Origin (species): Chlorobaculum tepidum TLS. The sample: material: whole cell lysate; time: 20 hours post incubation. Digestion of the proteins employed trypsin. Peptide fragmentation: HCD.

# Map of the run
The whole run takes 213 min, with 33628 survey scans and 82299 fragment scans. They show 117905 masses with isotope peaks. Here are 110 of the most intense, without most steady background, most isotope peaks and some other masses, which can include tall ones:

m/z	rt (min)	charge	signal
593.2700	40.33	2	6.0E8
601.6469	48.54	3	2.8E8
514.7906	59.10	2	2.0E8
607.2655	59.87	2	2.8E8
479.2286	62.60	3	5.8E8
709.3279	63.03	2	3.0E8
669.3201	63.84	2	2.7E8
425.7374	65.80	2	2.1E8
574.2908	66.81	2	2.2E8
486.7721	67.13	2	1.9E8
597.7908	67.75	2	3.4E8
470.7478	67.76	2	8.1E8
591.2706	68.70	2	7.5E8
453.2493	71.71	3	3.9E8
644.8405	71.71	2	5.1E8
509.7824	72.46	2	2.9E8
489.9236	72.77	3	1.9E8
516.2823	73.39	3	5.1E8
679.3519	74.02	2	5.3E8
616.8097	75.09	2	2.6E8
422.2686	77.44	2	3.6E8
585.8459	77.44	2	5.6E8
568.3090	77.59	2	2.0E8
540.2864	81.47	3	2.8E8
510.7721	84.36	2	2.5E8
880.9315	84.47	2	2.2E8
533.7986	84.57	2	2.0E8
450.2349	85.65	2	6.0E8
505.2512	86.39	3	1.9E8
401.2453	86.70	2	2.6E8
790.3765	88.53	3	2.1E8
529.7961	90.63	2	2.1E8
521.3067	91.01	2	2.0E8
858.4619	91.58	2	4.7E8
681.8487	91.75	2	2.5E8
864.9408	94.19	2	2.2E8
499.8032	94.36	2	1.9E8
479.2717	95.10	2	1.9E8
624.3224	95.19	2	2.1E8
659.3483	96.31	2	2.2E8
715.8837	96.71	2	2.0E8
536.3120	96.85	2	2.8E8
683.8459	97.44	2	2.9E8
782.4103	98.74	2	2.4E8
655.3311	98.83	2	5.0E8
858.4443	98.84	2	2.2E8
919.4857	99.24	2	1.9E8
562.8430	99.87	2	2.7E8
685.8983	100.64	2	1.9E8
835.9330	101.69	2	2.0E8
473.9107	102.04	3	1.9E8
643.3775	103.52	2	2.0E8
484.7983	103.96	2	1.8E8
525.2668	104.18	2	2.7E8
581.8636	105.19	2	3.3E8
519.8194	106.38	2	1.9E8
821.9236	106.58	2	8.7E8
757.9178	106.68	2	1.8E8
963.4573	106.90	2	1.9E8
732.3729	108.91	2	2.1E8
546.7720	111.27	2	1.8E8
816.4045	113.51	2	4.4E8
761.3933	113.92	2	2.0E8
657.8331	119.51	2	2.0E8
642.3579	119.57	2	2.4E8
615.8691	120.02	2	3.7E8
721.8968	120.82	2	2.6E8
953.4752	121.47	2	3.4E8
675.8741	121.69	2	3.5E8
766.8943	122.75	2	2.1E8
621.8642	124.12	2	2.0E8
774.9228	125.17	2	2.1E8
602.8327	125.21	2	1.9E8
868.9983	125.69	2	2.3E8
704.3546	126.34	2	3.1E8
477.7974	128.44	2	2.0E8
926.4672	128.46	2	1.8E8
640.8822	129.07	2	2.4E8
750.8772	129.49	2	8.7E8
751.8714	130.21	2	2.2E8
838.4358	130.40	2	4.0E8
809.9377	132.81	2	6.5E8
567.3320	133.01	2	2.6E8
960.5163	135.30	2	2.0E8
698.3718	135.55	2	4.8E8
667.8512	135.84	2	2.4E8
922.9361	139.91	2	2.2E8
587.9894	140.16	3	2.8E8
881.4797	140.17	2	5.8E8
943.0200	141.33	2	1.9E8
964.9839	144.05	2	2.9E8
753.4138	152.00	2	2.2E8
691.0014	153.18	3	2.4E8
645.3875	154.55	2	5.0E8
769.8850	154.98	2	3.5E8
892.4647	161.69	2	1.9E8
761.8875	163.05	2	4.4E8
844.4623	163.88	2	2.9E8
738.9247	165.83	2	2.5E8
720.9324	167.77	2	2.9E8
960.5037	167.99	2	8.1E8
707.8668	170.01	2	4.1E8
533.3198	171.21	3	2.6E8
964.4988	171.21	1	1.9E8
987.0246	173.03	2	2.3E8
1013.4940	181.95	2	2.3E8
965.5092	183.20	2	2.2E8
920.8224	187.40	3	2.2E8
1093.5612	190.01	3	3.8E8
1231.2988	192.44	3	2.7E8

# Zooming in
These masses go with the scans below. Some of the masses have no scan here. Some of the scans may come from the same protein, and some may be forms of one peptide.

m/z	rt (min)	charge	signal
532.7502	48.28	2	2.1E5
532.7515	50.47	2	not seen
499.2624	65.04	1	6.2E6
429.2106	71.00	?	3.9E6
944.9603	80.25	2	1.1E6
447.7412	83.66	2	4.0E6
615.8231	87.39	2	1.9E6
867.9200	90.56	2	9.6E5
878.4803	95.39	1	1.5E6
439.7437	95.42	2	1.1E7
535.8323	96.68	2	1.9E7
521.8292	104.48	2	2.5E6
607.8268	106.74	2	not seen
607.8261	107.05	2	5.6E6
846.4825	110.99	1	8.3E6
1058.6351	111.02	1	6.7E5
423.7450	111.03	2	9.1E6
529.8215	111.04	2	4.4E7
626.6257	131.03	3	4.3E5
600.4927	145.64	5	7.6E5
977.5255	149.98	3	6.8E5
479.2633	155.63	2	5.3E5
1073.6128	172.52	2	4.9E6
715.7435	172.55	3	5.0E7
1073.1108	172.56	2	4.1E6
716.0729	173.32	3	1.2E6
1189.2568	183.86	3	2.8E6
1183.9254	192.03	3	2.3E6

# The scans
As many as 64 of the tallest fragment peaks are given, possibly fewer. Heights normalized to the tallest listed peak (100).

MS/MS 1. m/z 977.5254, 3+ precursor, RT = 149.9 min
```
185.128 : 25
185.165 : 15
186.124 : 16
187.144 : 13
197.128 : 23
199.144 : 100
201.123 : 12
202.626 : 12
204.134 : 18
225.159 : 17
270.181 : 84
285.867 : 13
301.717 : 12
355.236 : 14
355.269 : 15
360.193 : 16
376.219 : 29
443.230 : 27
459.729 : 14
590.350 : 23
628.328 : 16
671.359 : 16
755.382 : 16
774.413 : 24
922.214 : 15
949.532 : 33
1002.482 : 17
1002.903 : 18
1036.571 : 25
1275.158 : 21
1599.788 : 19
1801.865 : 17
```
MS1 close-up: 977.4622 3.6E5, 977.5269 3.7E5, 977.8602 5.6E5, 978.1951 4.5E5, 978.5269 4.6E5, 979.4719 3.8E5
Leading candidate: VVAIAGQVNERPVSEIMTSPVYTITAGK [0.90]
Protein: CBS domain protein (CT1038, Q8KDK9)
Peaks accounted for: 185.128 internal-AI; 186.124 y2-H2O+; 197.128 internal-PV; 199.144 b2+; 204.134 y2+; 270.181 b3+; 355.236 internal-VAIA; 360.193 internal-PVY; 376.219 y4+; 590.350 y6+; 949.532 y9+; 1036.571 y10+

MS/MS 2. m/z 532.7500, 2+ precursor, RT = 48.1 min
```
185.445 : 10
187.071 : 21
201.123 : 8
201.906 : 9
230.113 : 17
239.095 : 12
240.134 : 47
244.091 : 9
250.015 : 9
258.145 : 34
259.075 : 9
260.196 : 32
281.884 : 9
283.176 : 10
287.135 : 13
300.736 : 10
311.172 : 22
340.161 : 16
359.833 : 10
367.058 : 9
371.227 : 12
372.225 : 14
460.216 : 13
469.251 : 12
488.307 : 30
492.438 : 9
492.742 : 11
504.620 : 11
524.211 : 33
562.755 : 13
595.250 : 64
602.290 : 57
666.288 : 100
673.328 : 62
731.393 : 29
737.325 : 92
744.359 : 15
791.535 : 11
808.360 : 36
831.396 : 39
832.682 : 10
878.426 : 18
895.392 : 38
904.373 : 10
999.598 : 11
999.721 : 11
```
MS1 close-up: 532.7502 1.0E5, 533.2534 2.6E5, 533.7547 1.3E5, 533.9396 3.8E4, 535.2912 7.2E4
Leading candidate: GEM[Oxidation]NEVELK [0.90]
Protein: GTP 3',8-cyclase (moaA, P59038)
Peaks accounted for: 187.071 b2+; 260.196 y2+; 371.227 y3-H2O+; 488.307 y4+; 731.393 y6+; 878.426 y7+
Probable second peptide in the scan: GLSAAAASM[Oxidation]DR/2 at m/z 533.25, with 258.145 b3+; 524.211 y4+; 595.250 y5+; 666.288 y6+; 737.325 y7+; 808.360 y8+; 895.392 y9+

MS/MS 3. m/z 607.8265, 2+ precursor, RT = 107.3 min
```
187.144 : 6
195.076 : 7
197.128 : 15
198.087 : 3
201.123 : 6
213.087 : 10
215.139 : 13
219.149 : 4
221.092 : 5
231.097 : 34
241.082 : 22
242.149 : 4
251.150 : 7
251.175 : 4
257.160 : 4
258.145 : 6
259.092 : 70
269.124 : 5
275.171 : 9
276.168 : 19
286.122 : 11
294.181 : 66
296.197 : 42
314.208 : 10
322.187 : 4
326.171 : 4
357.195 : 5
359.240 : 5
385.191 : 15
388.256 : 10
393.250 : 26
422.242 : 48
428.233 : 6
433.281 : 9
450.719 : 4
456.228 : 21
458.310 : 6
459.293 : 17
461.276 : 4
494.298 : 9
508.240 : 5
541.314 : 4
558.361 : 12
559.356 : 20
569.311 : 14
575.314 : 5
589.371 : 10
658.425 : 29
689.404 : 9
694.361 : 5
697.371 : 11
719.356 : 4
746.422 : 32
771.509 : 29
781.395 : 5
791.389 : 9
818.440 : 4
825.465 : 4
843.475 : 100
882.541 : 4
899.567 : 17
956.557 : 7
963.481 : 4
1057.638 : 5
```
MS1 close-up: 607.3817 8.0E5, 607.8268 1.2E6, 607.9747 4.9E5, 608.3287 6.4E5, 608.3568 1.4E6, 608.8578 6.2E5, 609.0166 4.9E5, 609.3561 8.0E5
Leading candidate: EELPGMVALQK [0.99]
Protein: Thiol:disulfide interchange protein, thioredoxin family (CT1023, Q8KDM3)
Peaks accounted for: 231.097 a2+; 241.082 b2-H2O+; 242.149 internal-LQ; 257.160 y2-H2O+; 258.145 y2-NH3+; 259.092 b2+; 275.171 y2+; 286.122 internal-PGM; 385.191 internal-PGMV; 388.256 y3+; 422.242 y8++; 456.228 internal-PGMVA; 459.293 y4+; 508.240 b5-H2O+; 558.361 y5+; 569.311 internal-PGMVAL; 689.404 y6+; 746.422 y7+; 843.475 y8+; 956.557 y9+
Probable second peptide in the scan: ASGTQLVTVALR/2 at m/z 608.36, with 359.240 y3+; 458.310 y4+; 559.356 y5+; 658.425 y6+; 771.509 y7+; 899.567 y8+; 1057.638 y10+

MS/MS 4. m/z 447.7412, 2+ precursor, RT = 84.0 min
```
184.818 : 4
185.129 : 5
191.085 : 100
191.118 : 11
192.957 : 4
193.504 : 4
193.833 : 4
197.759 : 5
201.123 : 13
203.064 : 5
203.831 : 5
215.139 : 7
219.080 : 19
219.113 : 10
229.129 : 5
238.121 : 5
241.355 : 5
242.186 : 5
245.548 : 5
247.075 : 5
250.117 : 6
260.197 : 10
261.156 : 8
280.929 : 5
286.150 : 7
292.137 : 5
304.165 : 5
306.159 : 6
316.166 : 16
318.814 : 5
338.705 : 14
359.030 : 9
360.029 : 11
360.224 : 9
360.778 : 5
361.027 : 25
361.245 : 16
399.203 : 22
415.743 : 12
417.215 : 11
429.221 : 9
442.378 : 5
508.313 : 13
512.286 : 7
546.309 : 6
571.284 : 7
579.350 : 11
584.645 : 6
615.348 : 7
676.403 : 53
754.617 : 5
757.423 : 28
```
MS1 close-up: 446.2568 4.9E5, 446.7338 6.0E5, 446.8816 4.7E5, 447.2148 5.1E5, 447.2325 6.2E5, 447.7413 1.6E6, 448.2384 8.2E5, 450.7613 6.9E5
Leading candidate: M[Oxidation]APAFTLK [0.99]
Protein: Thiol:disulfide interchange protein, thioredoxin family (CT1023, Q8KDM3)
Peaks accounted for: 191.085 a2+; 191.118 internal-AF-CO; 215.139 internal-TL; 219.080 b2+; 219.113 internal-AF; 242.186 y2-H2O+; 260.197 y2+; 316.166 internal-PAF; 338.705 y6++; 361.245 y3+; 415.743 prec-CH4SO++; 417.215 internal-PAFT; 508.313 y4+; 571.284 b6-CH4SO+; 579.350 y5+; 676.403 y6+

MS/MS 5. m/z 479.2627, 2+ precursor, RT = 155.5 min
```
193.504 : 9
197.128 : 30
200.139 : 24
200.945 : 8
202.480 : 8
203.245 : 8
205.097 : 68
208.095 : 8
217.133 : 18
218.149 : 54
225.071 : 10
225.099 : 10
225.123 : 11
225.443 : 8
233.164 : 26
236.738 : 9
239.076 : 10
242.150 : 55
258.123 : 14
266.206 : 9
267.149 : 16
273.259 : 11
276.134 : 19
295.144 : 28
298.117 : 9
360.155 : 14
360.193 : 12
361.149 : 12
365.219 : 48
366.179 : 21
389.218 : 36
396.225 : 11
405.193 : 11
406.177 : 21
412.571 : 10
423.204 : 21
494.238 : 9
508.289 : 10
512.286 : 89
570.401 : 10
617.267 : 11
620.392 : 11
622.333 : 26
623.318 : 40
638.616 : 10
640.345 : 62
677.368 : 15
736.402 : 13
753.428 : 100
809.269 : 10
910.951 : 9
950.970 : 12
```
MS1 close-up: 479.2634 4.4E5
Leading candidate: GFLQFFAK [0.99]
Protein: CBS domain protein (CT1038, Q8KDK9)
Peaks accounted for: 200.139 y2-H2O+; 205.097 b2+; 218.149 y2+; 242.150 internal-LQ; 267.149 internal-FF-CO; 276.134 internal-QF; 295.144 internal-FF; 365.219 y3+; 366.179 internal-FFA; 389.218 internal-FLQ; 423.204 internal-QFF; 494.238 internal-QFFA; 512.286 y4+; 623.318 y5-NH3+; 640.345 y5+; 736.402 y6-NH3+; 753.428 y6+

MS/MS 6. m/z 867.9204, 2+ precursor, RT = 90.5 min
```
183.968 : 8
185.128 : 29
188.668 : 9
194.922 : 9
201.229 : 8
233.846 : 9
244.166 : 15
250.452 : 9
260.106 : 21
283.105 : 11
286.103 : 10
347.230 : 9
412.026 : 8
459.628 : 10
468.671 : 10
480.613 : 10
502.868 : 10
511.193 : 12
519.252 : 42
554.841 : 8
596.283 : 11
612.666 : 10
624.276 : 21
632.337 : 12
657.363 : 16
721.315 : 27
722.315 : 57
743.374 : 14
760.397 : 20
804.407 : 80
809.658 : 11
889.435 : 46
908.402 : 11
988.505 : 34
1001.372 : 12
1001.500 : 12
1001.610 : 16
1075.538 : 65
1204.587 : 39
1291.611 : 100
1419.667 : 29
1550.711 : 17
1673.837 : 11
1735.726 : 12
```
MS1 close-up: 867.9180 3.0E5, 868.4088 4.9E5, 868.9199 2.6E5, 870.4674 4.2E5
Leading candidate: AIMQSESVEQLSQER [0.99]
Protein: CBS domain protein (CT1038, Q8KDK9)
Peaks accounted for: 185.128 b2+; 260.106 internal-MQ; 519.252 y4+; 632.337 y5+; 743.374 y6-NH3+; 760.397 y6+; 889.435 y7+; 988.505 y8+; 1075.538 y9+; 1204.587 y10+; 1291.611 y11+; 1419.667 y12+; 1550.711 y13+

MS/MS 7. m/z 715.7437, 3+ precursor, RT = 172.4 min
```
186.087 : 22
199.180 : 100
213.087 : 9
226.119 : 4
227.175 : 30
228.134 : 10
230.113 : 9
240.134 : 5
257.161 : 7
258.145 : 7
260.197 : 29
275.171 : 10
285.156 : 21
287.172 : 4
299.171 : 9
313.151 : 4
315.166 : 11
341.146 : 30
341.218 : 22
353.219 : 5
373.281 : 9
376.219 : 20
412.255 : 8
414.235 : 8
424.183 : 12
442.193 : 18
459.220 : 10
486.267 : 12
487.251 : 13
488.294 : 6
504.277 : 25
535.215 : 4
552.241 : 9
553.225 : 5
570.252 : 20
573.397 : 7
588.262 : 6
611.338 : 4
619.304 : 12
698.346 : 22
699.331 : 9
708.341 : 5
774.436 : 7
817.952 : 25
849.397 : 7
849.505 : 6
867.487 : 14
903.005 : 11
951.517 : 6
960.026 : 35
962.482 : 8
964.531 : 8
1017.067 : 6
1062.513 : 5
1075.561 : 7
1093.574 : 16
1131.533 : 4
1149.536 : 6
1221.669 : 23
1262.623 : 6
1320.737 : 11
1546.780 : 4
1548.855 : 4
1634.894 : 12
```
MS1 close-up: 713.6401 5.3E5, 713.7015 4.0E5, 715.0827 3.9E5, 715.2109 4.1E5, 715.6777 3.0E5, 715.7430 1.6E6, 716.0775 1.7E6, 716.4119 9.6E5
Leading candidate: LINAVSGGLVKEDFESLILK [0.99]
Protein: Thiol:disulfide interchange protein, thioredoxin family (CT1023, Q8KDM3)
Peaks accounted for: 186.087 internal-NA; 199.180 a2+; 227.175 b2+; 228.134 internal-IN; 240.134 internal-KE-H2O; 258.145 internal-KE; 260.197 y2+; 285.156 internal-NAV; 299.171 internal-INA; 315.166 internal-AVSG; 341.218 b3+; 373.281 y3+; 412.255 b4+; 573.397 y5+; 611.338 y10++; 774.436 y14++; 817.952 y15++; 849.505 y7+; 867.487 y16++; 903.005 y17++; 951.517 y18-NH3++; 960.026 y18++; 964.531 y8+; 1075.561 y9-H2O+; 1093.574 y9+; 1221.669 y10+; 1320.737 y11+; 1634.894 y15+

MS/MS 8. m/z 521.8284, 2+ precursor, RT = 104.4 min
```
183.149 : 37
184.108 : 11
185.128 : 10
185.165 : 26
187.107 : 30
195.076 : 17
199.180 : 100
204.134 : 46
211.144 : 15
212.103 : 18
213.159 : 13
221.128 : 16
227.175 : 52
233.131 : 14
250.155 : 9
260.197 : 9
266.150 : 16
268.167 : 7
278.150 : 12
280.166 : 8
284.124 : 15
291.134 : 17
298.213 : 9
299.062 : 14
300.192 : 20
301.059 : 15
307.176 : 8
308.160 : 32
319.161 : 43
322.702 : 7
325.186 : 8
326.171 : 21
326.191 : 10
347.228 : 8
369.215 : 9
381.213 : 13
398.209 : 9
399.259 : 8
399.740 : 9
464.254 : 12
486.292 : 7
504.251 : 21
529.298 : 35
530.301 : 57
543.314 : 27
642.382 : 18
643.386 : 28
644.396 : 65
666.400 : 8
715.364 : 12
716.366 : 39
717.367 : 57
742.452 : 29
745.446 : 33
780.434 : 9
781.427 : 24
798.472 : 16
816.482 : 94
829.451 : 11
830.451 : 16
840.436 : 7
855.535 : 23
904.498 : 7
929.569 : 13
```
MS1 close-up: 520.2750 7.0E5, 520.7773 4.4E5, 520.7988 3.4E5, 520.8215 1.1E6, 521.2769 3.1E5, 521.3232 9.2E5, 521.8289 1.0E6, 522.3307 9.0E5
Leading candidate: LLATPSLTVK [0.99]
Protein: GTP 3',8-cyclase (moaA, P59038)
Peaks accounted for: 199.180 a2+; 227.175 b2+; 298.213 b3+; 322.702 y6++; 347.228 y3+; 399.259 b4+; 399.740 y8-H2O++; 644.396 y6+; 745.446 y7+; 798.472 y8-H2O+; 816.482 y8+; 929.569 y9+
Probable second peptide in the scan: SVIVVGPELK/2 at m/z 520.82, with 187.107 b2+; 260.197 y2+; 300.192 b3+; 486.292 y4+; 543.314 y5+; 642.382 y6+

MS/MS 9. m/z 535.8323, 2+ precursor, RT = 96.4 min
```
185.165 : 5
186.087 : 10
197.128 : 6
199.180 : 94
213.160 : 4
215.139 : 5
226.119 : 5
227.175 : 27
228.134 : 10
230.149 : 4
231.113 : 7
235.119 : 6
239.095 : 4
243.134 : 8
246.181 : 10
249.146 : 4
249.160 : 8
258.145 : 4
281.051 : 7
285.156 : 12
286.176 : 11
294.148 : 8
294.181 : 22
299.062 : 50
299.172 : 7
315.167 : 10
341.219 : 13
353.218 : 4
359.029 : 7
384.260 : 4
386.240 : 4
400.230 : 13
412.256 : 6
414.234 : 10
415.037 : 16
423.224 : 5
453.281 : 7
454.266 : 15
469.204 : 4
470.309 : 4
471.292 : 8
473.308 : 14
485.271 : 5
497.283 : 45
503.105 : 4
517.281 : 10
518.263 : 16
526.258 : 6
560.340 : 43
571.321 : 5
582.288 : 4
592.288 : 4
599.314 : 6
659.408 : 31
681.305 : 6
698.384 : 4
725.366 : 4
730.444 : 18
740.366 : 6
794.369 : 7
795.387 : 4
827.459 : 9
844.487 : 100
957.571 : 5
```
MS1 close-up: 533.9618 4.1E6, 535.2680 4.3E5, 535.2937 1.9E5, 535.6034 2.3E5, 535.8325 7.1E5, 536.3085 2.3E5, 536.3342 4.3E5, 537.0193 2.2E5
Against scan 7, this peptide measures about 1074.56 Da lighter. Shared peaks include that scan's b2+, b3+ and b4+. Moved by the same mass: scan 7's y11+ to 246.181 (y2+ here), y15+ to 560.340 (y6+ here).
Leading candidate: LINAVSGGLVK [0.99]
Protein: Thiol:disulfide interchange protein, thioredoxin family (CT1023, Q8KDM3)
Peaks accounted for: 185.165 internal-LV-CO; 186.087 internal-NA; 199.180 a2+; 213.160 internal-LV; 227.175 b2+; 228.134 internal-IN; 246.181 y2+; 258.145 internal-AVS; 285.156 internal-NAV; 299.172 internal-INA; 315.167 internal-AVSG; 341.219 b3+; 384.260 a4+; 412.256 b4+; 414.234 y9-NH3++; 473.308 y5+; 560.340 y6+; 659.408 y7+; 730.444 y8+; 827.459 y9-NH3+; 844.487 y9+; 957.571 y10+

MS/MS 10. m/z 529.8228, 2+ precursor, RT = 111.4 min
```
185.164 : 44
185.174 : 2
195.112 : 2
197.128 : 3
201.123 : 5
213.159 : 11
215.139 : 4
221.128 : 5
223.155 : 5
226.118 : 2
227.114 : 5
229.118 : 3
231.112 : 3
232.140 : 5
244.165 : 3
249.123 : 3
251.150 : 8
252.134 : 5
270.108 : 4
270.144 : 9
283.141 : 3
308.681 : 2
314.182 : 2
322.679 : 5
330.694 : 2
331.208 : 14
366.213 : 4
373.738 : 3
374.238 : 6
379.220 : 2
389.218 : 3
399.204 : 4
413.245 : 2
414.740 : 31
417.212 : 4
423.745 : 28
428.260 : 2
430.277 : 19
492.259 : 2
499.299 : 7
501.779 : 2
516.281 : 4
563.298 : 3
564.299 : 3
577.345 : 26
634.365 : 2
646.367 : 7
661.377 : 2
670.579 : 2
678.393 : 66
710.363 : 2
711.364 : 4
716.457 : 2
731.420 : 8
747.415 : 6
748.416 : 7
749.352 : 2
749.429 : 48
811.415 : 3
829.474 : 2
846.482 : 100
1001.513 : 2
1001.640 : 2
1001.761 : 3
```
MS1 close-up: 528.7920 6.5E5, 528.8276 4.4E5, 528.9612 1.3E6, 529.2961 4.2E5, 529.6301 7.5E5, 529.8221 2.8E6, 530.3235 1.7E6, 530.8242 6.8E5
Leading candidate: VIPATFVVGR [0.99]
Protein: Thiol:disulfide interchange protein, thioredoxin family (CT1023, Q8KDM3)
Peaks accounted for: 185.164 a2+; 213.159 b2+; 221.128 internal-TF-CO; 231.112 internal-TF-H2O; 232.140 y2+; 249.123 internal-TF; 252.134 internal-PAT-H2O; 270.144 internal-PAT; 314.182 y3-NH3+; 330.694 y6-H2O++; 331.208 y3+; 366.213 y7-H2O++; 414.740 y8-H2O++; 417.212 internal-PATF; 423.745 y8++; 430.277 y4+; 516.281 internal-PATFV; 577.345 y5+; 678.393 y6+; 731.420 y7-H2O+; 749.429 y7+; 846.482 y8+

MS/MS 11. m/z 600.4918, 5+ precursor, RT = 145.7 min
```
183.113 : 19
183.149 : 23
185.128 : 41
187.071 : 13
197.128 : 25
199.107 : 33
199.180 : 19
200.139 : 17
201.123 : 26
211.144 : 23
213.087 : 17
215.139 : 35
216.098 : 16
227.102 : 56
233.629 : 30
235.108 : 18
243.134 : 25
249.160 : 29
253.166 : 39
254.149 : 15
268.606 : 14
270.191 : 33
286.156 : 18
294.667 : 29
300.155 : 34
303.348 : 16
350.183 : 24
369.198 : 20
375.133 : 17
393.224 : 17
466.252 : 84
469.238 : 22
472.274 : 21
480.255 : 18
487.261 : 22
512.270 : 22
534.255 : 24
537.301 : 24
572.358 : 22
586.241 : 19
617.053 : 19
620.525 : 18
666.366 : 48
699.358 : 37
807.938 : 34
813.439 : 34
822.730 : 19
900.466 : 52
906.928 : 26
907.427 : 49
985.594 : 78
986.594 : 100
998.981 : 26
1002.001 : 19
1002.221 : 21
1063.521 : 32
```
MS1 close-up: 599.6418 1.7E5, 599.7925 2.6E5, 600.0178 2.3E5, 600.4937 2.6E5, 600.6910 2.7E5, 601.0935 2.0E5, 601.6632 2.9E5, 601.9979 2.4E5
Leading candidate: LADAYPELEAITGHSTEHYSFSLPGHR [0.90]
Protein: GTP 3',8-cyclase (moaA, P59038)
Peaks accounted for: 185.128 b2+; 233.629 y4++; 300.155 b3+; 369.198 y3+; 466.252 y4+; 534.255 b5+; 666.366 y6+; 813.439 y7+; 900.466 y8+; 906.928 y16++; 907.427 y16++ M+1; 998.981 y18++; 1063.521 y9+

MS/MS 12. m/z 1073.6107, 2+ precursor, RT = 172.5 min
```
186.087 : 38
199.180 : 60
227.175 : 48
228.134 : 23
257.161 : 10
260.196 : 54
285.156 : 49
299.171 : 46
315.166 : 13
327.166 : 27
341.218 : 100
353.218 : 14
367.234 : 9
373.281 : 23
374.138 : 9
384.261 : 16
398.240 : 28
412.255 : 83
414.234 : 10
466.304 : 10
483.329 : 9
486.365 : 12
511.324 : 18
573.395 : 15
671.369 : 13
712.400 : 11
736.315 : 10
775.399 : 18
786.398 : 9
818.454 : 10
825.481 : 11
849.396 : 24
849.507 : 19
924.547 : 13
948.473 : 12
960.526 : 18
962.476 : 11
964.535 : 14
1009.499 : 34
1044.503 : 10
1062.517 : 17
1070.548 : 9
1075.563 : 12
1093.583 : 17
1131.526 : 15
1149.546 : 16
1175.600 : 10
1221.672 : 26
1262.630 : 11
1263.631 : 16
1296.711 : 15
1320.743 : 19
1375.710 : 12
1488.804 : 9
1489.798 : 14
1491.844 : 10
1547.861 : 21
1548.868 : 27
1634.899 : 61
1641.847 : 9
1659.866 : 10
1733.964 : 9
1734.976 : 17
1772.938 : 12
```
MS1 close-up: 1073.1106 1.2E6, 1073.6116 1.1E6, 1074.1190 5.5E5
Leading candidate: LINAVSGGLVKEDFESLILK isolated at M+1 [0.99]
Protein: Thiol:disulfide interchange protein, thioredoxin family (CT1023, Q8KDM3)
Peaks accounted for: 186.087 internal-NA; 199.180 a2+; 227.175 b2+; 228.134 internal-IN; 260.196 y2+; 285.156 internal-NAV; 299.171 internal-INA; 315.166 internal-AVSG; 341.218 b3+; 373.281 y3+; 384.261 a4+; 398.240 internal-INAV; 412.255 b4+; 483.329 a5+; 486.365 y4+; 511.324 b5+; 573.395 y5+; 712.400 b8+; 825.481 b9+; 849.507 y7+; 924.547 b10+; 964.535 y8+; 1075.563 y9-H2O+; 1093.583 y9+; 1221.672 y10+; 1296.711 b13+; 1320.743 y11+; 1547.861 y14+; 1548.868 y14+ M+1; 1634.899 y15+; 1641.847 b16-H2O+; 1659.866 b16+; 1733.964 y16+; 1734.976 y16+ M+1; 1772.938 b17+

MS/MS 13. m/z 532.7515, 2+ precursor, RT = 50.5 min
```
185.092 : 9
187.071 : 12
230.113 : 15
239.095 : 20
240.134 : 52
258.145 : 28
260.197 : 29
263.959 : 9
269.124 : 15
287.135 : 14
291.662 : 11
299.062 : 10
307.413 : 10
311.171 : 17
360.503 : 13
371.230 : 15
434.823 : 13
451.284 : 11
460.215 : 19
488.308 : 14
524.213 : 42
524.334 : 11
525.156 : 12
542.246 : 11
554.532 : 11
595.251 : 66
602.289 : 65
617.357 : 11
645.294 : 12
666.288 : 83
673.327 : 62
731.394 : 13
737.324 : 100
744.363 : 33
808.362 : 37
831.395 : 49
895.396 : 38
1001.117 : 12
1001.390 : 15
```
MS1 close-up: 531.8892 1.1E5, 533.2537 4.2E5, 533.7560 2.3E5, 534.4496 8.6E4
The same precursor as scan 2, but 2 min later. Recurring here: scan 2's b2+, y2+, y4+ and y6+.
Leading candidate: GEM[Oxidation]NEVELK [0.90]
Protein: GTP 3',8-cyclase (moaA, P59038)
Peaks accounted for: 187.071 b2+; 260.197 y2+; 371.230 y3-H2O+; 488.308 y4+; 617.357 y5+; 731.394 y6+
Probable second peptide in the scan: GLSAAAASM[Oxidation]DR/2 at m/z 533.25, with 258.145 b3+; 524.213 y4+; 595.251 y5+; 666.288 y6+; 737.324 y7+; 808.362 y8+; 895.396 y9+

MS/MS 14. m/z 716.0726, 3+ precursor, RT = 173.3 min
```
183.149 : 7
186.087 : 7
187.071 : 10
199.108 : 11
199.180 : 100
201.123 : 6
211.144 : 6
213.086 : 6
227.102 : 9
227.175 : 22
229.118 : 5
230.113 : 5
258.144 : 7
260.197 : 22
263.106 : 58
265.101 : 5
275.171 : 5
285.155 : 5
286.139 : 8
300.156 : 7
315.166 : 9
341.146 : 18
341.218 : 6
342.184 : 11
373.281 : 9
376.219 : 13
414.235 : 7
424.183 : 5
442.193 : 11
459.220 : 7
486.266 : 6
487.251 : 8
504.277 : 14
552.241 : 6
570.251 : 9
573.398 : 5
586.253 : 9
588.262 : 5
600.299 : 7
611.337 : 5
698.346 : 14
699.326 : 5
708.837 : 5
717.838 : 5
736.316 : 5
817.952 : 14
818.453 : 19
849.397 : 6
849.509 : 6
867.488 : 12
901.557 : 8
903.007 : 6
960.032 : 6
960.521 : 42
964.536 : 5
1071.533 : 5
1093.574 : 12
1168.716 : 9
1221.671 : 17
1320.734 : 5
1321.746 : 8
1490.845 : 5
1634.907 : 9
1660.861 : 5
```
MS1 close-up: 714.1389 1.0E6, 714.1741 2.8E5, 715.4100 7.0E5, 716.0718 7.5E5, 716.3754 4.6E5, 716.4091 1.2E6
Against scan 7, the neutral mass is about 0.99 Da heavier. Shared peaks include that scan's y9+, y10+, y10++, y11+, y15+, y15++, y16++ and y17++. Moved by the same mass, divided by the ion's charge: scan 7's y18++ to 960.521.
Leading candidate: LIN[Deamidated]AVSGGLVKEDFESLILK [0.85]; LINAVSGGLVKEDFESLILK isolated at M+1 [0.10]
Deamidation and a 13C precursor both add about 1 Da.
Protein: Thiol:disulfide interchange protein, thioredoxin family (CT1023, Q8KDM3)
Peaks accounted for under the best match: 187.071 internal-N[Deamidated]A; 199.180 a2+; 201.123 internal-SL; 227.175 b2+; 229.118 internal-IN[Deamidated]; 258.144 internal-KE; 260.197 y2+; 286.139 internal-N[Deamidated]AV; 300.156 internal-IN[Deamidated]A; 315.166 internal-AVSG; 373.281 y3+; 573.398 y5+; 611.337 y10++; 817.952 y15++; 818.453 y15++ M+1; 849.509 y7+; 867.488 y16++; 903.007 y17++; 960.521 y18++; 964.536 y8+; 1093.574 y9+; 1221.671 y10+; 1320.734 y11+; 1321.746 y11+ M+1; 1490.845 y13+; 1634.907 y15+

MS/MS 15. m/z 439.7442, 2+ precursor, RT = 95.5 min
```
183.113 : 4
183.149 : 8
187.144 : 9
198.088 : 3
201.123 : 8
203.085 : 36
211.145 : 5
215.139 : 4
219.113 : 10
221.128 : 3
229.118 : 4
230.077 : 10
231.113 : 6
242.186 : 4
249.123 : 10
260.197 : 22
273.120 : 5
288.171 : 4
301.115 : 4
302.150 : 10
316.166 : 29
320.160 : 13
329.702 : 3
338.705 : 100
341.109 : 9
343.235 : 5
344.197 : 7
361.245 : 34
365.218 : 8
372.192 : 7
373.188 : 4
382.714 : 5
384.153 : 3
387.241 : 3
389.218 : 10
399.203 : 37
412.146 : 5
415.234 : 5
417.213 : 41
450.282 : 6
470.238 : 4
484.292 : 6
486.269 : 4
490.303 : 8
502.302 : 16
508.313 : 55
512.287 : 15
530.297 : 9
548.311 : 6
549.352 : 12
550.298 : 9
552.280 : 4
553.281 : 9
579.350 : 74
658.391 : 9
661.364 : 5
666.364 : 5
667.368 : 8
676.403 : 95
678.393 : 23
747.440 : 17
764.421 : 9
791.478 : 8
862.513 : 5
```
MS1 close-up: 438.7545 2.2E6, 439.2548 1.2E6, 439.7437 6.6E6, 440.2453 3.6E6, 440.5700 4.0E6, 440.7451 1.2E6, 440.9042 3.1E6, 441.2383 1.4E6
Against scan 4, the neutral mass is about 15.99 Da lighter. Recurring here: scan 4's y2+, y3+, y4+, y5+, y6+ and y6++. Moved by the same mass: scan 4's b2+ to 203.085.
Leading candidate: MAPAFTLK [0.99]
Protein: Thiol:disulfide interchange protein, thioredoxin family (CT1023, Q8KDM3)
Peaks accounted for: 187.144 internal-TL-CO; 203.085 b2+; 215.139 internal-TL; 219.113 internal-AF; 221.128 internal-FT-CO; 231.113 internal-FT-H2O; 242.186 y2-H2O+; 249.123 internal-FT; 260.197 y2+; 302.150 internal-AFT-H2O; 316.166 internal-PAF; 320.160 internal-AFT; 329.702 y6-H2O++; 338.705 y6++; 343.235 y3-H2O+; 361.245 y3+; 365.218 y7-H2O++; 417.213 internal-PAFT; 490.303 y4-H2O+; 508.313 y4+; 530.297 internal-PAFTL; 579.350 y5+; 658.391 y6-H2O+; 676.403 y6+; 747.440 y7+
Probable second peptide in the scan: VEGGDALEVFRK/3 at m/z 440.57, with 229.118 b2+; 450.282 y3+; 549.352 y4+; 678.393 y5+; 791.478 y6+; 862.513 y7+

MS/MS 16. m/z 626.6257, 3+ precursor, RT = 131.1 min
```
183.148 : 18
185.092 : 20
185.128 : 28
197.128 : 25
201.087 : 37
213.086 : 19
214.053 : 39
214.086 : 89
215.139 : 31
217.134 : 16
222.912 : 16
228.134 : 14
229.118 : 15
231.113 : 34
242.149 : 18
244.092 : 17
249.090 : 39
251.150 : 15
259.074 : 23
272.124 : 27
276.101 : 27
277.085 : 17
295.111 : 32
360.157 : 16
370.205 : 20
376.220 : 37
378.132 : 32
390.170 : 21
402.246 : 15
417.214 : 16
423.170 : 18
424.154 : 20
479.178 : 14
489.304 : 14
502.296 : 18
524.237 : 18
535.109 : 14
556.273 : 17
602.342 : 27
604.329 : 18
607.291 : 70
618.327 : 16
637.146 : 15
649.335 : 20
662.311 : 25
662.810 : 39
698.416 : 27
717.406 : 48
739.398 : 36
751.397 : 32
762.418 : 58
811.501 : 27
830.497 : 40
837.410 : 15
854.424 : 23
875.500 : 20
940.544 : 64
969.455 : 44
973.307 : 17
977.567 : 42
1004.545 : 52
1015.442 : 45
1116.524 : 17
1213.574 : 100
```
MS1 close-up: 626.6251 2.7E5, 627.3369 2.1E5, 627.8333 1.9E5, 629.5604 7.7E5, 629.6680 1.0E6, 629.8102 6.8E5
Leading candidate: FM[Oxidation]ELQPFDDHQIWR [0.99]
Protein: GTP 3',8-cyclase (moaA, P59038)
Peaks accounted for: 231.113 b2-CH4SO+; 295.111 b2+; 360.157 b3-CH4SO+; 370.205 y5++; 378.132 internal-FDD; 390.170 internal-M[Oxidation]EL; 424.154 b3+; 602.342 y4+; 607.291 y9++; 662.311 y10-H2O++; 662.810 y10-NH3++; 739.398 y5+; 837.410 y6-NH3+; 854.424 y6+; 969.455 y7+; 1116.524 y8+; 1213.574 y9+

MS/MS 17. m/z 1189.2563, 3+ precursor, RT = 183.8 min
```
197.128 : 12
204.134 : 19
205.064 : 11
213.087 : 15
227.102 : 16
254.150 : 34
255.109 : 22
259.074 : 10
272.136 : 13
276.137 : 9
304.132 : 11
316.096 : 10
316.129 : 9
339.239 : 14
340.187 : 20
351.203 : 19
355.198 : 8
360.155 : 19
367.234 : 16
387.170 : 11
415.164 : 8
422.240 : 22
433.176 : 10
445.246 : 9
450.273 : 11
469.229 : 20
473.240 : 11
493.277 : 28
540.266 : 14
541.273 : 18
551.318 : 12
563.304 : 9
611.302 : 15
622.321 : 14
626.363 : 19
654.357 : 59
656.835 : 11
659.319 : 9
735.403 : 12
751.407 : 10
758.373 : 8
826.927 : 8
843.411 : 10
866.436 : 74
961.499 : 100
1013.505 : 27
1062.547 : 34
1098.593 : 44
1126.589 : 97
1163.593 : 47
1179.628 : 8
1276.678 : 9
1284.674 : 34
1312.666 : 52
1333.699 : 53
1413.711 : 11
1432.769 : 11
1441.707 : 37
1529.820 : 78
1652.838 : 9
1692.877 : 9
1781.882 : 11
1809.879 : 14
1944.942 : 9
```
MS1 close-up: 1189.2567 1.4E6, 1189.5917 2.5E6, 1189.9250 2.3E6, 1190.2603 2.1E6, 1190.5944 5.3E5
Leading candidate: DRPATLPDFLWEM[Oxidation]GVEYPVGLTTPELEAAFGK [0.99]
Protein: Thiol:disulfide interchange protein, thioredoxin family (CT1023, Q8KDM3)
Peaks accounted for: 197.128 internal-PV; 204.134 y2+; 205.064 internal-M[Oxidation]G; 213.087 internal-PD; 227.102 internal-PE; 254.150 internal-PVG; 255.109 b2-NH3+; 272.136 b2+; 304.132 internal-M[Oxidation]GV; 316.129 internal-WE; 340.187 internal-PEL; 351.203 y3+; 360.155 internal-PDF; 367.234 internal-PVGL; 422.240 y4+; 433.176 internal-EM[Oxidation]GV; 469.229 internal-PELE; 473.240 internal-LPDF; 493.277 y5+; 540.266 internal-PELEA; 541.273 b5+; 611.302 internal-PELEAA; 622.321 y6+; 626.363 a6+; 654.357 b6+; 656.835 b11++; 659.319 internal-PDFLW; 735.403 y7+; 751.407 b7+; 866.436 b8+; 961.499 y9+; 1013.505 b9+; 1062.547 y10+; 1098.593 a10+; 1126.589 b10+; 1163.593 y11+; 1276.678 y12+; 1284.674 a11+; 1312.666 b11+; 1333.699 y13+; 1413.711 a12+; 1432.769 y14+; 1441.707 b12+; 1529.820 y15+; 1692.877 y16+; 1809.879 b16-CH4SO+

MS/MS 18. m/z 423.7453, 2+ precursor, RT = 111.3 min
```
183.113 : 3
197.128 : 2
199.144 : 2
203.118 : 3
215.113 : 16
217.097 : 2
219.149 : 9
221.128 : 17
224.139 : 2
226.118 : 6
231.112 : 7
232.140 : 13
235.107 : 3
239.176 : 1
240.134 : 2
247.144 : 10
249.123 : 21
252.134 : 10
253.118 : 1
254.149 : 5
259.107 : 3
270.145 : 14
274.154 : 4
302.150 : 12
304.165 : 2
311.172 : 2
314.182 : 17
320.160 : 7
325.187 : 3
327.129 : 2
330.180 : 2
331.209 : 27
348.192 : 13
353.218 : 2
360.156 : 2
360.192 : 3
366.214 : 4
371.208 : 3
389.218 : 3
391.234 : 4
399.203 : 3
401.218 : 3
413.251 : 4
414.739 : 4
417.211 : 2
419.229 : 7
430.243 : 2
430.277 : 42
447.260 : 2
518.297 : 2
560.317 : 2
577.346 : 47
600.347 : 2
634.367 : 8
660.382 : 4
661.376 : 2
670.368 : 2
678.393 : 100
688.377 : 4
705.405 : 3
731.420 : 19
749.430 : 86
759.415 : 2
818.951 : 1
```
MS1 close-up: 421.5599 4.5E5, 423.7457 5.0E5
Against scan 10, this peptide measures about 212.16 Da lighter. The two peak together, so the shorter may have broken off the longer in the ion source. Recurring here: that scan's y2+, y3+, y4+, y5+, y6+ and y7+.
Leading candidate: PATFVVGR [0.99]
Protein: Thiol:disulfide interchange protein, thioredoxin family (CT1023, Q8KDM3)
Peaks accounted for: 199.144 internal-VV; 215.113 y2-NH3+; 219.149 internal-FV-CO; 221.128 internal-TF-CO; 231.112 internal-TF-H2O; 232.140 y2+; 247.144 internal-FV; 249.123 internal-TF; 252.134 b3-H2O+; 270.145 b3+; 302.150 internal-ATF-H2O; 314.182 y3-NH3+; 320.160 internal-ATF; 330.180 internal-TFV-H2O; 331.209 y3+; 348.192 internal-TFV; 366.214 y7-H2O++; 389.218 a4+; 399.203 b4-H2O+; 413.251 y4-NH3+; 414.739 prec-H2O++; 417.211 b4+; 419.229 internal-ATFV; 430.277 y4+; 447.260 internal-TFVV; 560.317 y5-NH3+; 577.346 y5+; 660.382 y6-H2O+; 678.393 y6+; 731.420 y7-H2O+; 749.430 y7+

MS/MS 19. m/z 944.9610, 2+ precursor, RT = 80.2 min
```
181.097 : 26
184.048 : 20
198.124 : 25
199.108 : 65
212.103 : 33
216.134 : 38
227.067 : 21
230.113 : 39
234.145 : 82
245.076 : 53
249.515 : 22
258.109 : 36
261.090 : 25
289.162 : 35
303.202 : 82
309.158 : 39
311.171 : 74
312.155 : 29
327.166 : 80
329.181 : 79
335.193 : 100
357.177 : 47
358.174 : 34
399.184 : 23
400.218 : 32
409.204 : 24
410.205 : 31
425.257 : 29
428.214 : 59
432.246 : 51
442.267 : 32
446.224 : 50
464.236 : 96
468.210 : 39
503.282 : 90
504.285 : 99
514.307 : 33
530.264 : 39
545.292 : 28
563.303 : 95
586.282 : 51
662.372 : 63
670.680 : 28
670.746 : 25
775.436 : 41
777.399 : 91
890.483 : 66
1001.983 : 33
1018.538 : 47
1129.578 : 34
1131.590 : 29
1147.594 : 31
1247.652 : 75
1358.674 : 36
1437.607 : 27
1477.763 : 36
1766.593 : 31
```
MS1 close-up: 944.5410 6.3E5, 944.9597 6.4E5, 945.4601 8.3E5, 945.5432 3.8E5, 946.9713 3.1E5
Leading candidate: EDAPTQTQQLDVVETSK [0.99]
Protein: GTP 3',8-cyclase (moaA, P59038)
Peaks accounted for: 216.134 y2-H2O+; 227.067 b2-H2O+; 234.145 y2+; 245.076 b2+; 309.158 internal-PTQ-H2O; 327.166 internal-PTQ; 335.193 y3+; 357.177 internal-QLD; 358.174 internal-QTQ; 428.214 internal-PTQT; 446.224 y4-H2O+; 464.236 y4+; 545.292 y5-H2O+; 563.303 y5+; 662.372 y6+; 777.399 y7+; 890.483 y8+; 1018.538 y9+; 1129.578 y10-NH3+; 1247.652 y11+; 1358.674 y12-NH3+

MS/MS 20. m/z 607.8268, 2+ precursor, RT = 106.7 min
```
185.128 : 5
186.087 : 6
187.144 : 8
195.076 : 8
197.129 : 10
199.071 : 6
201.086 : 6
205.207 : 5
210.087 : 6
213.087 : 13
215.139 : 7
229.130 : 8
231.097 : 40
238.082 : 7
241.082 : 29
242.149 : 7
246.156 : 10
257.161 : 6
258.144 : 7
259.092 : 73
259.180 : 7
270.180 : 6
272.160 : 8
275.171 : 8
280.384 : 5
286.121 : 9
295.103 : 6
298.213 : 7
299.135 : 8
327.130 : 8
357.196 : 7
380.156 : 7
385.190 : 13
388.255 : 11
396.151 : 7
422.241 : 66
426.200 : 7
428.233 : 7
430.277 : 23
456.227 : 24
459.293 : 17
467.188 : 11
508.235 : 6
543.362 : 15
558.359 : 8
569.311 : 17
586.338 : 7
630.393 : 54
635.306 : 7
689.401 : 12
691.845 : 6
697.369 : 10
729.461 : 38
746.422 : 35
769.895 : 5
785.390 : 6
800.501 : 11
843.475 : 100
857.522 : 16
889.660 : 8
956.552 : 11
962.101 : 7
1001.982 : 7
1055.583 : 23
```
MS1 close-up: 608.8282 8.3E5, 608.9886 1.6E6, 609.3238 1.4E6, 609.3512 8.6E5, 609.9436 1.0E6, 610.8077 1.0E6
The same precursor as scan 3. The peaks in common include scan 3's y3+, y4+, y5+, y6+, y7+, y8+, y8++ and y9+.
Leading candidate: EELPGMVALQK [0.99]
Protein: Thiol:disulfide interchange protein, thioredoxin family (CT1023, Q8KDM3)
Peaks accounted for: 185.128 internal-AL; 231.097 a2+; 241.082 b2-H2O+; 242.149 internal-LQ; 257.161 y2-H2O+; 258.144 y2-NH3+; 259.092 b2+; 275.171 y2+; 286.121 internal-PGM; 385.190 internal-PGMV; 388.255 y3+; 422.241 y8++; 456.227 internal-PGMVA; 459.293 y4+; 508.235 b5-H2O+; 558.359 y5+; 569.311 internal-PGMVAL; 689.401 y6+; 746.422 y7+; 843.475 y8+; 956.552 y9+

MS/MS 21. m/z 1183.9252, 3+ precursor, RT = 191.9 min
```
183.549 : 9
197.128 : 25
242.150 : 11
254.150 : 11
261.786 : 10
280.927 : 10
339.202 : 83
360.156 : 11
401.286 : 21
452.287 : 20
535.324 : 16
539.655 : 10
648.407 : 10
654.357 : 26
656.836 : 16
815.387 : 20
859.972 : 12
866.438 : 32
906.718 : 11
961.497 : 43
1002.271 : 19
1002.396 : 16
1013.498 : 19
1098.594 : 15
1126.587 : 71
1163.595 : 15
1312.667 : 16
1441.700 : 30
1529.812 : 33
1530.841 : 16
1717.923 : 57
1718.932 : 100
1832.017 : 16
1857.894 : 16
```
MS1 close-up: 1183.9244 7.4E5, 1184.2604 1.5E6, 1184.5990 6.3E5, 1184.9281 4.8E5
Against scan 17, this peptide measures about 15.99 Da lighter. Shared peaks include scan 17's b9+, b10+, b11+, b11++, b12+, y9+, y11+ and y15+.
Leading candidate: DRPATLPDFLWEMGVEYPVGLTTPELEAAFGK [0.90]
Protein: Thiol:disulfide interchange protein, thioredoxin family (CT1023, Q8KDM3)
Peaks accounted for: 254.150 internal-PVG; 360.156 internal-PDF; 654.357 b6+; 656.836 b11++; 815.387 b14++; 866.438 b8+; 961.497 y9+; 1013.498 b9+; 1098.594 a10+; 1126.587 b10+; 1163.595 y11+; 1312.667 b11+; 1441.700 b12+; 1529.812 y15+; 1857.894 b16+

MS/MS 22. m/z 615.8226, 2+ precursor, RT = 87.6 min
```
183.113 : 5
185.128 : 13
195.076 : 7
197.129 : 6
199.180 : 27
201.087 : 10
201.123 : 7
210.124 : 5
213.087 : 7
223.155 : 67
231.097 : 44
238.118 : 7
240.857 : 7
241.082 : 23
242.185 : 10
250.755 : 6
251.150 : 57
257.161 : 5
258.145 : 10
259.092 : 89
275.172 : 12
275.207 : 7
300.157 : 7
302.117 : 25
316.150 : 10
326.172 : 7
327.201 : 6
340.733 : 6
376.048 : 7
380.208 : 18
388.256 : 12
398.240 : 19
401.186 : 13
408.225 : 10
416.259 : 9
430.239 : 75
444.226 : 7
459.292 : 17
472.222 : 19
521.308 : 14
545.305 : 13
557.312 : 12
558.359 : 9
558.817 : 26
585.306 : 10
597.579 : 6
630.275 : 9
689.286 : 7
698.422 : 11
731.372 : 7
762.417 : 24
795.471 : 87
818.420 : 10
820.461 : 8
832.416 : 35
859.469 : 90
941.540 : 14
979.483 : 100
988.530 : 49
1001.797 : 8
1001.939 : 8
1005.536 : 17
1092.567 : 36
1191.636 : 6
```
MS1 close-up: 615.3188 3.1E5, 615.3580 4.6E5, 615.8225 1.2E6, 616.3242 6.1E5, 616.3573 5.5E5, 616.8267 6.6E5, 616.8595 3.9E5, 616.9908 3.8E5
Relative to scan 20, this peptide measures about 15.99 Da heavier. Shared peaks include scan 20's b2+, y2+, y3+, y4+ and y5+. Moved by the same mass, divided by the ion's charge: scan 20's y7+ to 762.417, y8+ to 859.469, y8++ to 430.239.
Leading candidate: EELPGM[Oxidation]VALQK [0.99]
Protein: Thiol:disulfide interchange protein, thioredoxin family (CT1023, Q8KDM3)
Peaks accounted for: 231.097 a2+; 241.082 b2-H2O+; 257.161 y2-H2O+; 258.145 y2-NH3+; 259.092 b2+; 275.172 y2+; 302.117 internal-PGM[Oxidation]; 388.256 y3+; 398.240 y8-CH4SO++; 401.186 internal-PGM[Oxidation]V; 430.239 y8++; 459.292 y4+; 472.222 internal-PGM[Oxidation]VA; 558.359 y5+; 585.306 internal-PGM[Oxidation]VAL; 698.422 y7-CH4SO+; 762.417 y7+; 795.471 y8-CH4SO+; 859.469 y8+

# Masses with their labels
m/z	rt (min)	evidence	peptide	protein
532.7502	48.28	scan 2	GEM[Oxidation]NEVELK	moaA
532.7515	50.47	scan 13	GEM[Oxidation]NEVELK	moaA
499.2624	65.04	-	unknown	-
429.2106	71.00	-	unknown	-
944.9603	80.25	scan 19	EDAPTQTQQLDVVETSK	moaA
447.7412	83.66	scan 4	M[Oxidation]APAFTLK	Thiol:disulfide interchange protein, thioredoxin family (Q8KDM3)
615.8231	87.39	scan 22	EELPGM[Oxidation]VALQK	Thiol:disulfide interchange protein, thioredoxin family (Q8KDM3)
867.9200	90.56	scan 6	AIMQSESVEQLSQER	CBS domain protein (Q8KDK9)
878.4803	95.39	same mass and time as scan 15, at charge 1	MAPAFTLK	Thiol:disulfide interchange protein, thioredoxin family (Q8KDM3)
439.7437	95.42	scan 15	MAPAFTLK	Thiol:disulfide interchange protein, thioredoxin family (Q8KDM3)
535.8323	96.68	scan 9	LINAVSGGLVK	Thiol:disulfide interchange protein, thioredoxin family (Q8KDM3)
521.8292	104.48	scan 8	LLATPSLTVK	moaA
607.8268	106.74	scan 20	EELPGMVALQK	Thiol:disulfide interchange protein, thioredoxin family (Q8KDM3)
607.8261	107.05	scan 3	EELPGMVALQK	Thiol:disulfide interchange protein, thioredoxin family (Q8KDM3)
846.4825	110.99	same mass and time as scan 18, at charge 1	PATFVVGR	Thiol:disulfide interchange protein, thioredoxin family (Q8KDM3)
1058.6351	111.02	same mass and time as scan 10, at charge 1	VIPATFVVGR	Thiol:disulfide interchange protein, thioredoxin family (Q8KDM3)
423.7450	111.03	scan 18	PATFVVGR	Thiol:disulfide interchange protein, thioredoxin family (Q8KDM3)
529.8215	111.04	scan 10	VIPATFVVGR	Thiol:disulfide interchange protein, thioredoxin family (Q8KDM3)
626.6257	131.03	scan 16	FM[Oxidation]ELQPFDDHQIWR	moaA
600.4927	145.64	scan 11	LADAYPELEAITGHSTEHYSFSLPGHR	moaA
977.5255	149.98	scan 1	VVAIAGQVNERPVSEIMTSPVYTITAGK	CBS domain protein (Q8KDK9)
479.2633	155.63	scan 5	GFLQFFAK	CBS domain protein (Q8KDK9)
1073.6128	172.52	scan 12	LINAVSGGLVKEDFESLILK isolated at M+1	Thiol:disulfide interchange protein, thioredoxin family (Q8KDM3)
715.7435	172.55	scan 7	LINAVSGGLVKEDFESLILK	Thiol:disulfide interchange protein, thioredoxin family (Q8KDM3)
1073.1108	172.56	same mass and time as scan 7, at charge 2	LINAVSGGLVKEDFESLILK	Thiol:disulfide interchange protein, thioredoxin family (Q8KDM3)
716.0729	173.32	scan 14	LIN[Deamidated]AVSGGLVKEDFESLILK	Thiol:disulfide interchange protein, thioredoxin family (Q8KDM3)
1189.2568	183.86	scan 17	DRPATLPDFLWEM[Oxidation]GVEYPVGLTTPELEAAFGK	Thiol:disulfide interchange protein, thioredoxin family (Q8KDM3)
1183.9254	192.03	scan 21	DRPATLPDFLWEMGVEYPVGLTTPELEAAFGK	Thiol:disulfide interchange protein, thioredoxin family (Q8KDM3)

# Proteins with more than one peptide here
- Scans 1, 5 and 6: 3 peptides of CBS domain protein (CT1038, Q8KDK9). These scans cover residues 229-256, 308-322 and 506-513 of its 653 residues.
- Scans 2, 8, 11, 13, 16 and 19: 5 peptides of GTP 3',8-cyclase (moaA, P59038). These scans cover residues 40-56, 153-162, 192-205, 219-245 and 291-299 of its 330 residues.
- Scans 3, 4, 7, 9, 10, 12, 14, 15, 17, 18, 20, 21 and 22: 7 peptides of Thiol:disulfide interchange protein, thioredoxin family (CT1023, Q8KDM3). These scans cover residues 41-48, 79-89, 105-136, 145-154 and 158-177 of its 185 residues.